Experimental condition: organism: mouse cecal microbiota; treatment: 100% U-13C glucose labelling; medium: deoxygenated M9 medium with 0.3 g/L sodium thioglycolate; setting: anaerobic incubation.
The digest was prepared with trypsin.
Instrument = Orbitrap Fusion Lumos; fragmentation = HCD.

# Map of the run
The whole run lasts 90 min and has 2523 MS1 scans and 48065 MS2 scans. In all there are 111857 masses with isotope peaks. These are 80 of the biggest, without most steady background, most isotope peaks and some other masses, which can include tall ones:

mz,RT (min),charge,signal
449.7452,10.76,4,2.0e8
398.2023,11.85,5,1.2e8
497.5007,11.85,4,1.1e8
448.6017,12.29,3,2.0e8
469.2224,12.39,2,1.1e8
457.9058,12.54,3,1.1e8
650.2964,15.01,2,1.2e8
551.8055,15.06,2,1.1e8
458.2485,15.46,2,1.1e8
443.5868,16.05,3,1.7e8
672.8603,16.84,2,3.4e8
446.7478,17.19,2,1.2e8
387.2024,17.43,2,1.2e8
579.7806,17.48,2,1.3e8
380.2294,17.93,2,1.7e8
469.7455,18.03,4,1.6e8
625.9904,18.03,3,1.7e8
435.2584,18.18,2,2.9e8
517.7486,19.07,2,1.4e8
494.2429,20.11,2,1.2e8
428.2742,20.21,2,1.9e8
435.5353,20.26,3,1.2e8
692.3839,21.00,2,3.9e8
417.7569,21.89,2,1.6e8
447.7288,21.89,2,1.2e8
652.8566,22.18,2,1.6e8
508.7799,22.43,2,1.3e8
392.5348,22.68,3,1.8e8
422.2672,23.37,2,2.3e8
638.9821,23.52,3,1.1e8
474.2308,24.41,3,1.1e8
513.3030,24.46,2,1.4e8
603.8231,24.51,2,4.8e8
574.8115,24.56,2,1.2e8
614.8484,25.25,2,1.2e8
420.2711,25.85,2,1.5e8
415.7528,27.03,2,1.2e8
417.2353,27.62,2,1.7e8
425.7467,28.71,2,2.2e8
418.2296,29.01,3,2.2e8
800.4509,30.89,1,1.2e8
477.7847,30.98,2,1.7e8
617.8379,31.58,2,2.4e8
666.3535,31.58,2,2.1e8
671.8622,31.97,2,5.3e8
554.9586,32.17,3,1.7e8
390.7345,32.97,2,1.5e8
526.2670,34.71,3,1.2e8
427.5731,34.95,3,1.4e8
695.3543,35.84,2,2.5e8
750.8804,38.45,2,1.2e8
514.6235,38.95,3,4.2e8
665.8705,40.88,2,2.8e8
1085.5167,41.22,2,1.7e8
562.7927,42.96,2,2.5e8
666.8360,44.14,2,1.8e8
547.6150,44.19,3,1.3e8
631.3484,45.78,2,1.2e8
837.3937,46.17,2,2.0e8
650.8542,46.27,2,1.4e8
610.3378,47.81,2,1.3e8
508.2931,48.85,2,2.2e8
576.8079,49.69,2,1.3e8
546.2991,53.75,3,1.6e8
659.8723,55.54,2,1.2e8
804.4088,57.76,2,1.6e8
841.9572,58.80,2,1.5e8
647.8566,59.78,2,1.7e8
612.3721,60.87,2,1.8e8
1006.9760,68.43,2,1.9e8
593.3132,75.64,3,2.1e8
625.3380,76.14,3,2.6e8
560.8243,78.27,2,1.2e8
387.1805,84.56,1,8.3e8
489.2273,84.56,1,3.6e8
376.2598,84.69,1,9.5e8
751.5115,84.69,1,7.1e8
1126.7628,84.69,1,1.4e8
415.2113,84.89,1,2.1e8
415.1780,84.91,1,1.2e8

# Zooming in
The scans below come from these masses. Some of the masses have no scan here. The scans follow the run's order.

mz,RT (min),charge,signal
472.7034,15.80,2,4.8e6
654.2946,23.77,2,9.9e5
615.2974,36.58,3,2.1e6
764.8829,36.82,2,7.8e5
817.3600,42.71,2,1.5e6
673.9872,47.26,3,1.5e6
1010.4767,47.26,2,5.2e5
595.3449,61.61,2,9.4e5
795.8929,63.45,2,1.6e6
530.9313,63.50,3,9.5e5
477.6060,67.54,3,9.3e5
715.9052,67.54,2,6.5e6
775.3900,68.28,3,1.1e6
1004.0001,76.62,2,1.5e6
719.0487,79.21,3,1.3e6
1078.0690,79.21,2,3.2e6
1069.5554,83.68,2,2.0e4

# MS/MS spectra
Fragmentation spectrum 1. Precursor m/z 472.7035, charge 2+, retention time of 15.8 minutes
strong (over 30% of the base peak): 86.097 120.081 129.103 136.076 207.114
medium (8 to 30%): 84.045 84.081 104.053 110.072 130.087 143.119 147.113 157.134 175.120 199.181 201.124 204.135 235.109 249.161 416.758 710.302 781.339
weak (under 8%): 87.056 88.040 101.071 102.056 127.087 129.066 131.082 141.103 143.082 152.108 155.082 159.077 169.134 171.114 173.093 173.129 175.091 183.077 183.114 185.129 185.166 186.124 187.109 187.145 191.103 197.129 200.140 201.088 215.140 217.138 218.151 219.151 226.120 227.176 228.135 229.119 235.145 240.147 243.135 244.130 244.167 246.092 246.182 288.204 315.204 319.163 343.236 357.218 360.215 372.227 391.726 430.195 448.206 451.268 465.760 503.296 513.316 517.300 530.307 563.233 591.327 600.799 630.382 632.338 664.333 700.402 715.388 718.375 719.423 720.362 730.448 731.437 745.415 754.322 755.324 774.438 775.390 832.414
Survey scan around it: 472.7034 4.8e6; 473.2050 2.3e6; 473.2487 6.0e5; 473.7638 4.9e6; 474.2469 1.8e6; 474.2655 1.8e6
Top candidate: YAFDEDGK
Estimated confidence: confident, 99%
Explained peaks: immonium Y = 136.076, y1-H2O = 129.103, immonium F = 120.081, a2 = 207.114, y6 = 710.302, immonium K-NH3 = 84.081, y1 = 147.113, b2 = 235.109, y2 = 204.135, y7 = 781.339, y1-NH3 = 130.087, immonium E-H2O = 84.045, y5 = 563.233, immonium E = 102.056, y3 = 319.163, y4 = 448.206, immonium D = 88.040, y2-NH3 = 187.109, y2-H2O = 186.124, y4-H2O = 430.195

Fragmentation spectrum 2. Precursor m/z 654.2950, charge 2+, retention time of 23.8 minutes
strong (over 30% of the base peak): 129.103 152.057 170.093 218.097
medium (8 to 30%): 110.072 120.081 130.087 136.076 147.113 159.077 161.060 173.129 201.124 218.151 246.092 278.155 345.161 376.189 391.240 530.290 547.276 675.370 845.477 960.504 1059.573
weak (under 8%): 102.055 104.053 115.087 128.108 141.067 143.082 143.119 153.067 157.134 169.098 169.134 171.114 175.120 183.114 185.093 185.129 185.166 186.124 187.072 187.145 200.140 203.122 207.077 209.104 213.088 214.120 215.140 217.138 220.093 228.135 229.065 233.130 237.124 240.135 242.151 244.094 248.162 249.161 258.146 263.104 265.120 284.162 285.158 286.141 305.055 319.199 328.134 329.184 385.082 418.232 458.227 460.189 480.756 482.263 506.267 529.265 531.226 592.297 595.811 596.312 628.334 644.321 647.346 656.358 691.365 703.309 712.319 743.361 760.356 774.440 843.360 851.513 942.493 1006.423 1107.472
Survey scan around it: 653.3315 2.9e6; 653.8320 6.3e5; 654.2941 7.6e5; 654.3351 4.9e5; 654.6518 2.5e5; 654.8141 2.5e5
Top candidate: VTTYMDDYATK
Estimated confidence: confident, 98%
Explained peaks: y1-H2O = 129.103, y1 = 147.113, immonium Y = 136.076, a2 = 173.129, y1-NH3 = 130.087, b2 = 201.124, immonium M = 104.053, y7 = 843.360, b2-H2O = 183.114, b3-H2O = 284.162, y4 = 482.263, y6 = 712.319, y8 = 1006.423, y9 = 1107.472, y2 = 248.162, y3 = 319.199

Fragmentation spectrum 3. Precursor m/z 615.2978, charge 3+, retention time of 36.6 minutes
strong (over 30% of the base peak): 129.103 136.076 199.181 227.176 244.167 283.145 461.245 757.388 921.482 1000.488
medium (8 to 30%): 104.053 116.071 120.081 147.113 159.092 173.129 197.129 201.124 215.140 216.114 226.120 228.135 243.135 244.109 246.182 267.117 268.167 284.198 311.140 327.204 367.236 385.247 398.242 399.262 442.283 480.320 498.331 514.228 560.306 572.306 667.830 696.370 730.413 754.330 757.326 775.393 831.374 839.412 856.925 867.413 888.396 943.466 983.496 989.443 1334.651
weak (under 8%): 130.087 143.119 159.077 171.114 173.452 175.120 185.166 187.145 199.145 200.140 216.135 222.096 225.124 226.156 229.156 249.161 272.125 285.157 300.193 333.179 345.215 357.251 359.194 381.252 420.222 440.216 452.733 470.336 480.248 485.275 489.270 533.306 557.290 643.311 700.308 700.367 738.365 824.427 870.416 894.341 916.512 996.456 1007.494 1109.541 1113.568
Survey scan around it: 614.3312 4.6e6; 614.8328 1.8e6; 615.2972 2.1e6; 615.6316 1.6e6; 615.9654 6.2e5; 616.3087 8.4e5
Top candidate: MYSKPQLEIYDDDVK
Estimated confidence: fairly confident, 90%
Explained peaks: immonium Y = 136.076, y1-H2O = 129.103, a2 = 267.117, y1 = 147.113, y14²⁺ = 856.925, y13²⁺ = 775.393, immonium M = 104.053, y6 = 754.330, y2 = 246.182, y11²⁺ = 667.830, y11 = 1334.651, y7 = 867.413, y1-NH3 = 130.087, y2-NH3 = 229.156, y9 = 1109.541, y8 = 996.456
Further peaks fit a co-eluting peptide: ELTGGMYFGEK/2 at m/z 616.29, with b2 = 243.135, y3 = 333.179, y4 = 480.248, y5 = 643.311, y7 = 831.374, y8 = 888.396, y9 = 989.443

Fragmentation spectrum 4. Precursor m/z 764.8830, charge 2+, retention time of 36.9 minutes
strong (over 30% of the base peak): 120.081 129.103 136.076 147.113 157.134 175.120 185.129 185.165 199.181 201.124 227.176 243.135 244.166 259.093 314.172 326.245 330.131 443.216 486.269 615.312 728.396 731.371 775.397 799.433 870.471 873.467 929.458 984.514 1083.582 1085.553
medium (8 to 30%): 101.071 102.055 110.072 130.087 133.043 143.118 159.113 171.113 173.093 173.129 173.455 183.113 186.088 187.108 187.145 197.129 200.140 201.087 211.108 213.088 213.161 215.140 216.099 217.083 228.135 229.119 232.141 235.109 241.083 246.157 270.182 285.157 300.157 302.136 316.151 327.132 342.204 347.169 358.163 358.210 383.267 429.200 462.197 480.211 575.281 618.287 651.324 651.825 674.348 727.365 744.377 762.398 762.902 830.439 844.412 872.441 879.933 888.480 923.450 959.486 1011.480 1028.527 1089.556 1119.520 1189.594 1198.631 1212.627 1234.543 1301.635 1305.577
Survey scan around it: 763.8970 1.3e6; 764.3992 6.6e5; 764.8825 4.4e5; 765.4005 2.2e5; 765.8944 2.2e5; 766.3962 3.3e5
Top candidate: INPDNSITVIDDGR
Estimated confidence: fairly confident, 90%
Explained peaks: y7 = 775.397, y8-H2O = 870.471, y1 = 175.120, y2 = 232.141, b2 = 228.135, y12²⁺+i = 651.825, y12 = 1301.635, y5 = 575.281, y12²⁺ = 651.324, y8 = 888.480, y3 = 347.169, y10 = 1089.556, y6 = 674.348, y4 = 462.197, a2 = 200.140, b2-NH3 = 211.108

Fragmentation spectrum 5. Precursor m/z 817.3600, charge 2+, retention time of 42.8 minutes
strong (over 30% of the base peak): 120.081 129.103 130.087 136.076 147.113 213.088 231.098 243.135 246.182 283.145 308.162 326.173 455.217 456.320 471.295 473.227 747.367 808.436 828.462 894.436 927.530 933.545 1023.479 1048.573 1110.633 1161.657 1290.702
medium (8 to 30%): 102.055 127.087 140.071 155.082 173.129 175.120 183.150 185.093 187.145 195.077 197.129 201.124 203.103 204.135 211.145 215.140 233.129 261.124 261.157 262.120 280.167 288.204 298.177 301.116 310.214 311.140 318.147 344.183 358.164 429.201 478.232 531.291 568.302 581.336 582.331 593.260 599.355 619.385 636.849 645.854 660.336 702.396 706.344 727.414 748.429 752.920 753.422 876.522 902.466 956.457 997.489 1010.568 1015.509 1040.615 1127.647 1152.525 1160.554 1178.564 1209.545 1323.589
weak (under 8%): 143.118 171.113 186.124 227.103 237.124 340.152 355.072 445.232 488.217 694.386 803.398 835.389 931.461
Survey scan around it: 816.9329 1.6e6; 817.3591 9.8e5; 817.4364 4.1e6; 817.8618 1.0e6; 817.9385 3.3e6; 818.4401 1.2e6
Top candidate: YFNGEEFSENEIR
Estimated confidence: confident, 99%
Explained peaks: immonium Y = 136.076, a2 = 283.145, immonium F = 120.081, y7 = 894.436, y6 = 747.367, y8 = 1023.479, y11 = 1323.589, y10 = 1209.545, y1 = 175.120, b2 = 311.140, y2 = 288.204, y4 = 531.291, y9 = 1152.525, y5 = 660.336, immonium E = 102.055
Further peaks fit a co-eluting peptide: ETIEIDGKEYPLVK/2 at m/z 817.44, with y1 = 147.113, b2 = 231.098, y2 = 246.182, b3 = 344.183, y4 = 456.320, b4 = 473.227, y5 = 619.385, y6 = 748.429, y7 = 876.522, y8 = 933.545, y9 = 1048.573, y10 = 1161.657, b10 = 1178.564, y11 = 1290.702

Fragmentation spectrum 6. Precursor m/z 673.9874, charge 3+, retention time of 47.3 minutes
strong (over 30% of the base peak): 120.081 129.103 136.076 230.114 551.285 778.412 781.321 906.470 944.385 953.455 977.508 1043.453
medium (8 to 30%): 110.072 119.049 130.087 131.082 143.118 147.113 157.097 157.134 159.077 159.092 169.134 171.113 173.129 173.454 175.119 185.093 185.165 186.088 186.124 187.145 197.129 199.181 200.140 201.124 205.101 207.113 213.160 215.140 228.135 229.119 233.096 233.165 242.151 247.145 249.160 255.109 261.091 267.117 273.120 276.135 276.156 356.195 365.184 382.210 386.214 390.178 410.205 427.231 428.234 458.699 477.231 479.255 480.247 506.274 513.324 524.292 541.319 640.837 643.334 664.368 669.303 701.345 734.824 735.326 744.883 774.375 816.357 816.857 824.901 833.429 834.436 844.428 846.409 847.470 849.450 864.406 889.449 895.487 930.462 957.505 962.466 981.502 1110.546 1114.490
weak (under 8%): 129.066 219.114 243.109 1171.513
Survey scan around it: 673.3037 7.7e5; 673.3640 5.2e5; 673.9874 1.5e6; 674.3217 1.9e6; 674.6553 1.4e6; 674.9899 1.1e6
Top candidate: KYGMEGDYVAGANIAGFEK
Estimated confidence: confident, 99%
Explained peaks: immonium Y = 136.076, y9 = 906.470, b8 = 944.385, y10 = 977.508, y5 = 551.285, y1-H2O = 129.103, immonium F = 120.081, b9 = 1043.453, b7 = 781.321, y7 = 778.412, y4 = 480.247, y1 = 147.113, y8 = 849.450, y6 = 664.368, VAG internal = 228.135, AGF internal = 276.135, y1-NH3 = 130.087, y9-NH3 = 889.449, y2 = 276.156, GANI internal = 356.195, b10 = 1114.490, IAG internal = 242.151, b11 = 1171.513, GAN internal = 243.109

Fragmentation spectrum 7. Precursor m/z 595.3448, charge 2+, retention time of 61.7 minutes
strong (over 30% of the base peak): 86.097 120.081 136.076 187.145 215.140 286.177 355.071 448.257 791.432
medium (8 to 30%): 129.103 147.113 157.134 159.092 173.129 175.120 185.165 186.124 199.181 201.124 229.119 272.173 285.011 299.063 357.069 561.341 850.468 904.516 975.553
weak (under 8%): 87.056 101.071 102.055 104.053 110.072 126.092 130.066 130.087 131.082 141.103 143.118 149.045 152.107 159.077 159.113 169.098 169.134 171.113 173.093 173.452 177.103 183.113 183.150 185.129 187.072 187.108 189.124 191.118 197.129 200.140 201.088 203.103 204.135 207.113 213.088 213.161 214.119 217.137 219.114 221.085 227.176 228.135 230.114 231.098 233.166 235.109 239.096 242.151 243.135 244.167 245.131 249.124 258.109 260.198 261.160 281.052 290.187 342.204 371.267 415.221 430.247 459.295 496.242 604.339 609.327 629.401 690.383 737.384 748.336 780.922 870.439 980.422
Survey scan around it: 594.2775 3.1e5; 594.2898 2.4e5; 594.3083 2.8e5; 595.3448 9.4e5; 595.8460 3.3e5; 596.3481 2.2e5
Top candidate: TLAITELPFGK
Estimated confidence: confident, 98%
Explained peaks: a2 = 187.145, immonium L/I = 86.097, b2 = 215.140, immonium F = 120.081, y4 = 448.257, b3 = 286.177, y7 = 791.432, y1-H2O = 129.103, y9 = 975.553, y8 = 904.516, LA-CO internal = 157.134, y1 = 147.113, y5 = 561.341, y2-H2O = 186.124, immonium E = 102.055, y2 = 204.135, y6 = 690.383, LA internal = 185.129, y1-NH3 = 130.087, EL internal = 243.135, b2-H2O = 197.129, y2-NH3 = 187.108, y4-H2O = 430.247, PF internal = 245.131, TE internal = 231.098, AITE internal = 415.221, TE-CO internal = 203.103, TE-H2O internal = 213.088

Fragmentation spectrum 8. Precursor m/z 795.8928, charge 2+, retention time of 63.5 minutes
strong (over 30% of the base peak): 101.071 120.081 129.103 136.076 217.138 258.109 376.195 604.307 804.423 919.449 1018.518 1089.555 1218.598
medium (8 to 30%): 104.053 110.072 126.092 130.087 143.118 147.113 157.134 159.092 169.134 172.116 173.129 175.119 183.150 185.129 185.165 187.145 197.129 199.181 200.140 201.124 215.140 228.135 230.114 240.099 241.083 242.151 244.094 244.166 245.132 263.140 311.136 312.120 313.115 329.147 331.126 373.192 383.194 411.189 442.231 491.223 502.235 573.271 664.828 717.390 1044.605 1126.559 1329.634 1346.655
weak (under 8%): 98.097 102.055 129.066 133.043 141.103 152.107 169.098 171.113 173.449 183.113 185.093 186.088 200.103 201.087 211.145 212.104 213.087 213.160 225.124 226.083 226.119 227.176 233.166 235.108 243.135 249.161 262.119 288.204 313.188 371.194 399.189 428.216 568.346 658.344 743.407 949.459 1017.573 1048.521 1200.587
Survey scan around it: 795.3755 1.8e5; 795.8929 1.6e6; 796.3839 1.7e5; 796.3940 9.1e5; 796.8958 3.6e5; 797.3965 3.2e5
Top candidate: MLQEAVDSLLDNSR
Estimated confidence: confident, 99%
Explained peaks: y8 = 919.449, a2 = 217.138, y9 = 1018.518, y10 = 1089.555, y7 = 804.423, y11 = 1218.598, y3 = 376.195, y5 = 604.307, QE internal = 258.109, immonium Q = 101.071, b3 = 373.192, y4 = 491.223, y1 = 175.119, QEA internal = 329.147, y12-H2O²⁺ = 664.828, LQ internal = 242.151, b2 = 245.132, SL-CO internal = 173.129, y6 = 717.390, SL internal = 201.124, b5 = 573.271, LL-CO internal = 199.181, b4 = 502.235, immonium M = 104.053, AV-CO internal = 143.118, y12 = 1346.655, QE-CO internal = 230.114, QE-H2O internal = 240.099, b12 = 1329.634, LQEA internal = 442.231, QEA-H2O internal = 311.136, LQE internal = 371.194, y11-H2O = 1200.587, immonium E = 102.055, AV internal = 171.113, LL internal = 227.176, SL-H2O internal = 183.113, EA internal = 201.087, QEAV internal = 428.216

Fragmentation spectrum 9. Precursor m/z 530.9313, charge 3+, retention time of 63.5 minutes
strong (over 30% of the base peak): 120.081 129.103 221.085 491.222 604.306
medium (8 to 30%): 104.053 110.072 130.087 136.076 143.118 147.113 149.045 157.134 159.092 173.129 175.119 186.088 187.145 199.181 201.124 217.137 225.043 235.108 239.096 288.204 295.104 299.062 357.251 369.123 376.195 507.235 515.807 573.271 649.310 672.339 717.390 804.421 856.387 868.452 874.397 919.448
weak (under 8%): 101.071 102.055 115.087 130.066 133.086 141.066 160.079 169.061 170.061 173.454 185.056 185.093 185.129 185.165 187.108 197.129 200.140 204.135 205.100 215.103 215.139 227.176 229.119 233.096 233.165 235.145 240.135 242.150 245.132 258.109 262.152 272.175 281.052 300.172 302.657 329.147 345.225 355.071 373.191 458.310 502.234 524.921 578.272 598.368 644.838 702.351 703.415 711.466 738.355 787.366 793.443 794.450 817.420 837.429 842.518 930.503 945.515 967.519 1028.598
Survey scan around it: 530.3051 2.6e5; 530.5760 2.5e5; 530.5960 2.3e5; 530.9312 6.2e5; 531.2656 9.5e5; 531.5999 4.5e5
Same neutral mass as scan 8, at another charge and at about the same time. The peaks in common include scan 8's b5, y1, y3, y4, y5, y6, y7 and y8.
Top candidate: MLQEAVDSLLDNSR
Estimated confidence: confident, 99%
Explained peaks: y5 = 604.306, y4 = 491.222, y3 = 376.195, b5 = 573.271, a2 = 217.137, y8 = 919.448, immonium M = 104.053, b6 = 672.339, y6 = 717.390, y1 = 175.119, b8-H2O = 856.387, b8 = 874.397, y7 = 804.421, y5²⁺ = 302.657, b4 = 502.234, b2 = 245.132, QEA internal = 329.147, b3 = 373.191, immonium Q = 101.071, b7 = 787.366, immonium E = 102.055, y2 = 262.152

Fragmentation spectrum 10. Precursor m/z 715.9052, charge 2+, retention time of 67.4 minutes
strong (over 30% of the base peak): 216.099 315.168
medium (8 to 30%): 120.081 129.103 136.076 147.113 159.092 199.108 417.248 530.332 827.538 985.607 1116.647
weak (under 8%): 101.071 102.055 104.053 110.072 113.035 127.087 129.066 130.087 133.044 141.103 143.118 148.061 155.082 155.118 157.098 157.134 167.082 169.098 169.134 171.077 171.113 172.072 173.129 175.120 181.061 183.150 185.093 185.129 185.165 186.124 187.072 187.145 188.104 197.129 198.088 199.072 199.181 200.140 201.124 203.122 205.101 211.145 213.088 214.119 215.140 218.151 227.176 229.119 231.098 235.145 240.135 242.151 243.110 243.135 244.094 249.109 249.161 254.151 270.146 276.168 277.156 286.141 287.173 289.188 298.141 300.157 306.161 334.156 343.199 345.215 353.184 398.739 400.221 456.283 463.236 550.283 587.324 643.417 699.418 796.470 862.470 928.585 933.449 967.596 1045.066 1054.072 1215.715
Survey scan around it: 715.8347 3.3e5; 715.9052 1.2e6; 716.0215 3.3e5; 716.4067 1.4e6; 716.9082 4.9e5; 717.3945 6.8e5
Top candidate: TNVMGTLALLQAAK
Estimated confidence: tentative, 50%
Alternative assignments: TNVMGTIALLQAAK (tentative, 50%)
Leucine and isoleucine cannot be told apart here.
Explained peaks (first sequence): b2 = 216.099, b3 = 315.168, y10 = 985.607, y11 = 1116.647, y1-H2O = 129.103, y5 = 530.332, y4 = 417.248, y1 = 147.113, y8 = 827.538, y6 = 643.417, TL-CO internal = 187.145, y9 = 928.585, y3 = 289.188, y2-NH3 = 201.124, y12 = 1215.715, b2-NH3 = 199.072, a2 = 188.104, y1-NH3 = 130.087, LL-CO internal = 199.181, TL internal = 215.140, y2 = 218.151, NV-CO internal = 186.124, b3-NH3 = 298.141, immonium M = 104.053, LA-CO internal = 157.134, b2-H2O = 198.088, a3 = 287.173, y4-NH3 = 400.221, y9-NH3²⁺ = 456.283, LA internal = 185.129, y2-H2O = 200.140, immonium Q = 101.071, y10-H2O = 967.596, LL internal = 227.176, TL-H2O internal = 197.129, NV internal = 214.119, LQ internal = 242.151, GTLA internal = 343.199

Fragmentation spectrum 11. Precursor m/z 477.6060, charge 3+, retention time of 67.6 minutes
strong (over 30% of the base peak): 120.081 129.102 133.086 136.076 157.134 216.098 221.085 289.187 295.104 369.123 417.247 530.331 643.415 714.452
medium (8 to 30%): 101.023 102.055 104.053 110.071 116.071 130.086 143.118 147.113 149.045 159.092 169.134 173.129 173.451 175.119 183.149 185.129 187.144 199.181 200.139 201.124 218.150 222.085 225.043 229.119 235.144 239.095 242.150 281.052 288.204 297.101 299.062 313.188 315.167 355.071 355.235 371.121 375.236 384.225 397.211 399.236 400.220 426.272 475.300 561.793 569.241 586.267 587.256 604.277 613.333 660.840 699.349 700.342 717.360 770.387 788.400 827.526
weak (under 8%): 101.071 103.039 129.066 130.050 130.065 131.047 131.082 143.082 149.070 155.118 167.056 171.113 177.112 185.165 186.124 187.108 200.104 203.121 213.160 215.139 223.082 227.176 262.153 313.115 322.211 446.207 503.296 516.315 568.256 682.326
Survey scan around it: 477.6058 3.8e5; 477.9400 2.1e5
Top candidate: TNVMGTLALLQAAK
Estimated confidence: tentative, 50%
Alternative assignments: TNVMGTIALLQAAK (tentative, 50%)
Leucine and isoleucine cannot be told apart here.
Explained peaks (first sequence): y5 = 530.331, y6 = 643.415, y7 = 714.452, y1-H2O = 129.102, y4 = 417.247, b2 = 216.098, y3 = 289.187, y1 = 147.113, y2-NH3 = 201.124, b6-H2O = 586.267, y4-NH3 = 400.220, b3 = 315.167, b6 = 604.277, y2 = 218.150, LQA internal = 313.188, y1-NH3 = 130.086, b7-H2O = 699.349, y4-H2O = 399.236, b8-H2O = 770.387, b7 = 717.360, b8 = 788.400, LLQ internal = 355.235, LQAA internal = 384.225, y2-H2O = 200.139, immonium M = 104.053, ALLQ internal = 426.272, b6-NH3 = 587.256, b4 = 446.207, y6²⁺ = 322.211, immonium Q = 101.071

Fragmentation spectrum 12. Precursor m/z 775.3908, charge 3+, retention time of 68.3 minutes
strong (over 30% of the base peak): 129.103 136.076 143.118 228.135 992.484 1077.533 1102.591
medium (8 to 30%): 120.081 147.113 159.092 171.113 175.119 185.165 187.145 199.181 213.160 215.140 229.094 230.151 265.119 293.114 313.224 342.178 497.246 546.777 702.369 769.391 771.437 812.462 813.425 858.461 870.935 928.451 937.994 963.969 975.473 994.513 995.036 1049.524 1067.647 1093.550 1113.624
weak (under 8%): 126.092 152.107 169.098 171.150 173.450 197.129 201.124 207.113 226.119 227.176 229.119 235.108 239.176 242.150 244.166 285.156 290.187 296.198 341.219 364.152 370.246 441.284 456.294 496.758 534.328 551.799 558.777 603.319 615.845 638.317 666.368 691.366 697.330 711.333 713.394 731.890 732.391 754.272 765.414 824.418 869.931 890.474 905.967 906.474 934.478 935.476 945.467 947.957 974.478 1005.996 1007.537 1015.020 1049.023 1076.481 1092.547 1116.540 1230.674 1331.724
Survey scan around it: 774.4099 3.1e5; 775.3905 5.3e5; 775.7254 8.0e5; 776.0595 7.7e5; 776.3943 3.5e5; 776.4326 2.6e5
Top candidate: GLGLGADDYITKPFSPSEMVAR
Estimated confidence: fairly confident, 90%
Explained peaks: y18²⁺ = 992.484, a2 = 143.118, b3 = 228.135, immonium Y = 136.076, y20²⁺ = 1077.533, a4 = 313.224, y16²⁺ = 928.451, b2 = 171.113, immonium F = 120.081, y17²⁺ = 963.969, parent-H2O³⁺ = 769.391, y15²⁺ = 870.935, y1 = 175.119, y19²⁺+i = 1049.524, y14²⁺ = 813.425, b10 = 975.473, b4 = 341.219, y13²⁺+i = 732.391, y19²⁺ = 1049.023, y13²⁺ = 731.890, LGA internal = 242.150

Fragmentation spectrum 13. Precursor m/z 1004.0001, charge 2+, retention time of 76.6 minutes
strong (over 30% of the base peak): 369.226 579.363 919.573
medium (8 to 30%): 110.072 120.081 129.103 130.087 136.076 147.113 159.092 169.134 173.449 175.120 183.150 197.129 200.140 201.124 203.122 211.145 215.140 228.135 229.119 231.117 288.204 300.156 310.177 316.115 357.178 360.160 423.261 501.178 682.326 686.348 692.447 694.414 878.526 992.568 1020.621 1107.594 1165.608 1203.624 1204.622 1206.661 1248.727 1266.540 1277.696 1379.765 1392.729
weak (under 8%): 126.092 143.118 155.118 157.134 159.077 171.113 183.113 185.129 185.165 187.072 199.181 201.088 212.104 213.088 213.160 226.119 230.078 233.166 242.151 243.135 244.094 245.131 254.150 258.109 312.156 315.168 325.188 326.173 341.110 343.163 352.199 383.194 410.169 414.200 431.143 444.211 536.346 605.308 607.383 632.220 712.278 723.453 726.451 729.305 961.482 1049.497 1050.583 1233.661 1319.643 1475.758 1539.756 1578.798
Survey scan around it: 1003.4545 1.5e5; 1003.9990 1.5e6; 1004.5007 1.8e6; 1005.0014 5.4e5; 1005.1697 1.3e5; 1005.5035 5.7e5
Top candidate: IDAEDANIDNEISALLYK
Estimated confidence: confident, 99%
Explained peaks: y1-H2O = 129.103, y10 = 1165.608, immonium Y = 136.076, y12 = 1392.729, b2 = 229.119, a2 = 201.124, b3 = 300.156, y1 = 147.113, y2 = 310.177, y6 = 694.414, y1-NH3 = 130.087, y3 = 423.261, b7 = 729.305, y4 = 536.346, y9 = 1050.583, b7-NH3 = 712.278, y14 = 1578.798, y5 = 607.383

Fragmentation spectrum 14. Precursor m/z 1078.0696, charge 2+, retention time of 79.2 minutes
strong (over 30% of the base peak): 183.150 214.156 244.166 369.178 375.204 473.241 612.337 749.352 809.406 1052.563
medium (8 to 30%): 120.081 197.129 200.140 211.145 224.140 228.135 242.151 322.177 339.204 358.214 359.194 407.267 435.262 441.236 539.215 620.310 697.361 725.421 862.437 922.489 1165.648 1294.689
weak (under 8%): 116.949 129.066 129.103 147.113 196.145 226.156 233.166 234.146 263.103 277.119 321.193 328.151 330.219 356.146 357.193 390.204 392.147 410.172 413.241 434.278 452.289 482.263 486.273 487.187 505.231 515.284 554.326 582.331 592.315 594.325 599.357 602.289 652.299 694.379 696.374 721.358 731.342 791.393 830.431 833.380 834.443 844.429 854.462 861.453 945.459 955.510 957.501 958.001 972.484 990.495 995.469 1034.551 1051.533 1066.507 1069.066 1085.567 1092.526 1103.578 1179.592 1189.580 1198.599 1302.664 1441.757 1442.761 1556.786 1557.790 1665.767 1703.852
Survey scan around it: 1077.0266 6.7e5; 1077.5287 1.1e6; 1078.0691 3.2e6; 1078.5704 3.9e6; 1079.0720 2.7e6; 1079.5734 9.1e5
Top candidate: QLPIFDFEIPTELPGVDPK
Estimated confidence: confident, 99%
Explained peaks: y10 = 1052.563, y6 = 612.337, y2 = 244.166, PIFD internal = 473.241, PIFDFE internal = 749.352, LP-CO internal = 183.150, PGVD internal = 369.178, a2 = 214.156, immonium F = 120.081, LP internal = 211.145, y11 = 1165.648, y4-NH3 = 441.236, b2 = 242.151, b4-NH3 = 435.262, PIF internal = 358.214, y7 = 725.421, b3 = 339.204, FDFE internal = 539.215, b3-NH3 = 322.177, PIFDF internal = 620.310, y12 = 1294.689, b6-NH3 = 697.361, b2-H2O = 224.140, y3 = 359.194, b8 = 990.495, y2-H2O = 226.156, b6-H2O = 696.374, y13+i = 1442.761, b5-NH3 = 582.331, y13 = 1441.757, y14+i = 1557.790, DFE internal = 392.147, y17²⁺+i = 958.001, PTE internal = 328.151, b4-H2O = 434.278, b7-NH3 = 844.429, FE internal = 277.119, y14 = 1556.786, b9 = 1103.578, y1-H2O = 129.103, b9-H2O = 1085.567, b8-H2O = 972.484, y1 = 147.113, y10-H2O = 1034.551, parent-H2O²⁺ = 1069.066, y17²⁺ = 957.501, DFEI internal = 505.231, FDF internal = 410.172, y6-H2O = 594.325, b4 = 452.289, b5 = 599.357, y15 = 1703.852, FD internal = 263.103, y9 = 955.510, b3-H2O = 321.193, y8 = 854.462, FEI internal = 390.204, b7 = 861.453, y5 = 515.284

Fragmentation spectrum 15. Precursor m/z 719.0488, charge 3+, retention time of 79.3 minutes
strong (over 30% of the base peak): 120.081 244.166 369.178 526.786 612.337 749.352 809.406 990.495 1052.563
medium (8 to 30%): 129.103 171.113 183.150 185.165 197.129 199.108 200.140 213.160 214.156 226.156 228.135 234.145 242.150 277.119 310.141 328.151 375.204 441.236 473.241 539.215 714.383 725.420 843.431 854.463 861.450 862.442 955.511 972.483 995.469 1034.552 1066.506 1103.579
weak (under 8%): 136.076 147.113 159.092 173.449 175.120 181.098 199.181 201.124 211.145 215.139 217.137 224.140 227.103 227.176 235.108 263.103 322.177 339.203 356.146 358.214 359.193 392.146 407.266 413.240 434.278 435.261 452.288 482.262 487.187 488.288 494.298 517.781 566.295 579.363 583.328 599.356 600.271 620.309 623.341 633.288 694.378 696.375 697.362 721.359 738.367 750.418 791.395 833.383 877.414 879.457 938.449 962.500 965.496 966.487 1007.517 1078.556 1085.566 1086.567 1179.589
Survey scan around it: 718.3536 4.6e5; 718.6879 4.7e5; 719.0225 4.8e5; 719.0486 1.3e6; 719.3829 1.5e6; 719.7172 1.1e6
Same neutral mass as scan 14, at another charge and at about the same time. The peaks in common include scan 14's y1, y2, y3, y6, y7, y8, y9 and y10.
Top candidate: QLPIFDFEIPTELPGVDPK
Estimated confidence: confident, 99%
Explained peaks: y10 = 1052.563, y2 = 244.166, y6 = 612.337, y10²⁺ = 526.786, b8 = 990.495, PGVD internal = 369.178, immonium F = 120.081, PIFDFE internal = 749.352, PIFD internal = 473.241, a2 = 214.156, y4-NH3 = 441.236, y8 = 854.463, PTE internal = 328.151, y9 = 955.511, b9 = 1103.579, b6 = 714.383, y7 = 725.420, b8-H2O = 972.483, b2 = 242.150, LP-CO internal = 183.150, b7 = 861.450, PT internal = 199.108, y10-H2O = 1034.552, PTE-H2O internal = 310.141, PT-CO internal = 171.113, FE internal = 277.119, y1-H2O = 129.103, FDFE internal = 539.215, y2-H2O = 226.156, y1 = 147.113, LP internal = 211.145, PT-H2O internal = 181.098, PIFDF internal = 620.309, b6-NH3 = 697.362, b4-NH3 = 435.261, DFE internal = 392.146, y11²⁺ = 583.328, b9-H2O+i = 1086.567, b9-H2O = 1085.566, b4 = 452.288, b5 = 599.356, y3 = 359.193, y10-H2O²⁺ = 517.781, PIF internal = 358.214, a8 = 962.500, b6-H2O = 696.375, FD internal = 263.103, b3-NH3 = 322.177, FD-CO internal = 235.108, b4-H2O = 434.278, b3 = 339.203, b2-H2O = 224.140

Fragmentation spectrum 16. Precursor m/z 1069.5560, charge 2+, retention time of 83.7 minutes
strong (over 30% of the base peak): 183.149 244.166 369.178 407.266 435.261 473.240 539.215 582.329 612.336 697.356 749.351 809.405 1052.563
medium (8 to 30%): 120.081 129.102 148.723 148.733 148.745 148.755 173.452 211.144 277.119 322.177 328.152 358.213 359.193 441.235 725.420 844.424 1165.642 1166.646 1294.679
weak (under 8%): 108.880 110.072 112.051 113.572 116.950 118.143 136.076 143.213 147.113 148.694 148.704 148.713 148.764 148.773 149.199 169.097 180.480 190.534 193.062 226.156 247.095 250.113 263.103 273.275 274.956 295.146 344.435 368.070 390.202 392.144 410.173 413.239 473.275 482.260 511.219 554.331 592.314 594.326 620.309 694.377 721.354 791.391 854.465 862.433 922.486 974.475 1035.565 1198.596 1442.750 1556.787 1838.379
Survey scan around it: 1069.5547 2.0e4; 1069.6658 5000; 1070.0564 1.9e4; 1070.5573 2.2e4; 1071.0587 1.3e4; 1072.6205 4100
Compared with scan 15, the neutral mass is about 17.03 Da lighter. Shared peaks include that scan's y1, y2, y3, y6, y7, y8 and y10. Shifted by that mass: that scan's b3 to 322.177, b4 to 435.261, b5 to 582.329, b6 to 697.356, b7 to 844.424.
Top candidate: (-17.03)-QLPIFDFEIPTELPGVDPK
Estimated confidence: confident, 99%
Explained peaks: y10 = 1052.563, PIFD internal = 473.240, y6 = 612.336, b4 = 435.261, y2 = 244.166, PGVD internal = 369.178, a4 = 407.266, b6 = 697.356, LP-CO internal = 183.149, FDFE internal = 539.215, b5 = 582.329, PIFDFE internal = 749.351, b3 = 322.177, y3 = 359.193, y4-NH3 = 441.235, FE internal = 277.119, LP internal = 211.144, b7 = 844.424, y7 = 725.420, y11+i = 1166.646, y11 = 1165.642, immonium F = 120.081, PIF internal = 358.213, PTE internal = 328.152, y1-H2O = 129.102, y12 = 1294.679, PIFDF internal = 620.309, a5 = 554.331, y2-H2O = 226.156, y14 = 1556.787, FEI internal = 390.202, FDF internal = 410.173, y6-H2O = 594.326, y8 = 854.465, DFE internal = 392.144, FD internal = 263.103, y1 = 147.113

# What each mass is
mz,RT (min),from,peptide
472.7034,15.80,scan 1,YAFDEDGK
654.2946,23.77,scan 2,VTTYMDDYATK
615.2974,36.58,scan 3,MYSKPQLEIYDDDVK
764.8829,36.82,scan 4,INPDNSITVIDDGR
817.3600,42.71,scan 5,YFNGEEFSENEIR
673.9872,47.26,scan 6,KYGMEGDYVAGANIAGFEK
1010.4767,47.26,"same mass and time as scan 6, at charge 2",KYGMEGDYVAGANIAGFEK
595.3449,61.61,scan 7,TLAITELPFGK
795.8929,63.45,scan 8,MLQEAVDSLLDNSR
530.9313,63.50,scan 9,MLQEAVDSLLDNSR
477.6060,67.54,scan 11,TNVMGTLALLQAAK (I or L uncertain)
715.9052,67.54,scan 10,TNVMGTLALLQAAK (I or L uncertain)
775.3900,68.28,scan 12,GLGLGADDYITKPFSPSEMVAR
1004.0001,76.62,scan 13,IDAEDANIDNEISALLYK
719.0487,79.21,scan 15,QLPIFDFEIPTELPGVDPK
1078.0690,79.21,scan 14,QLPIFDFEIPTELPGVDPK
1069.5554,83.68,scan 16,(-17.03)-QLPIFDFEIPTELPGVDPK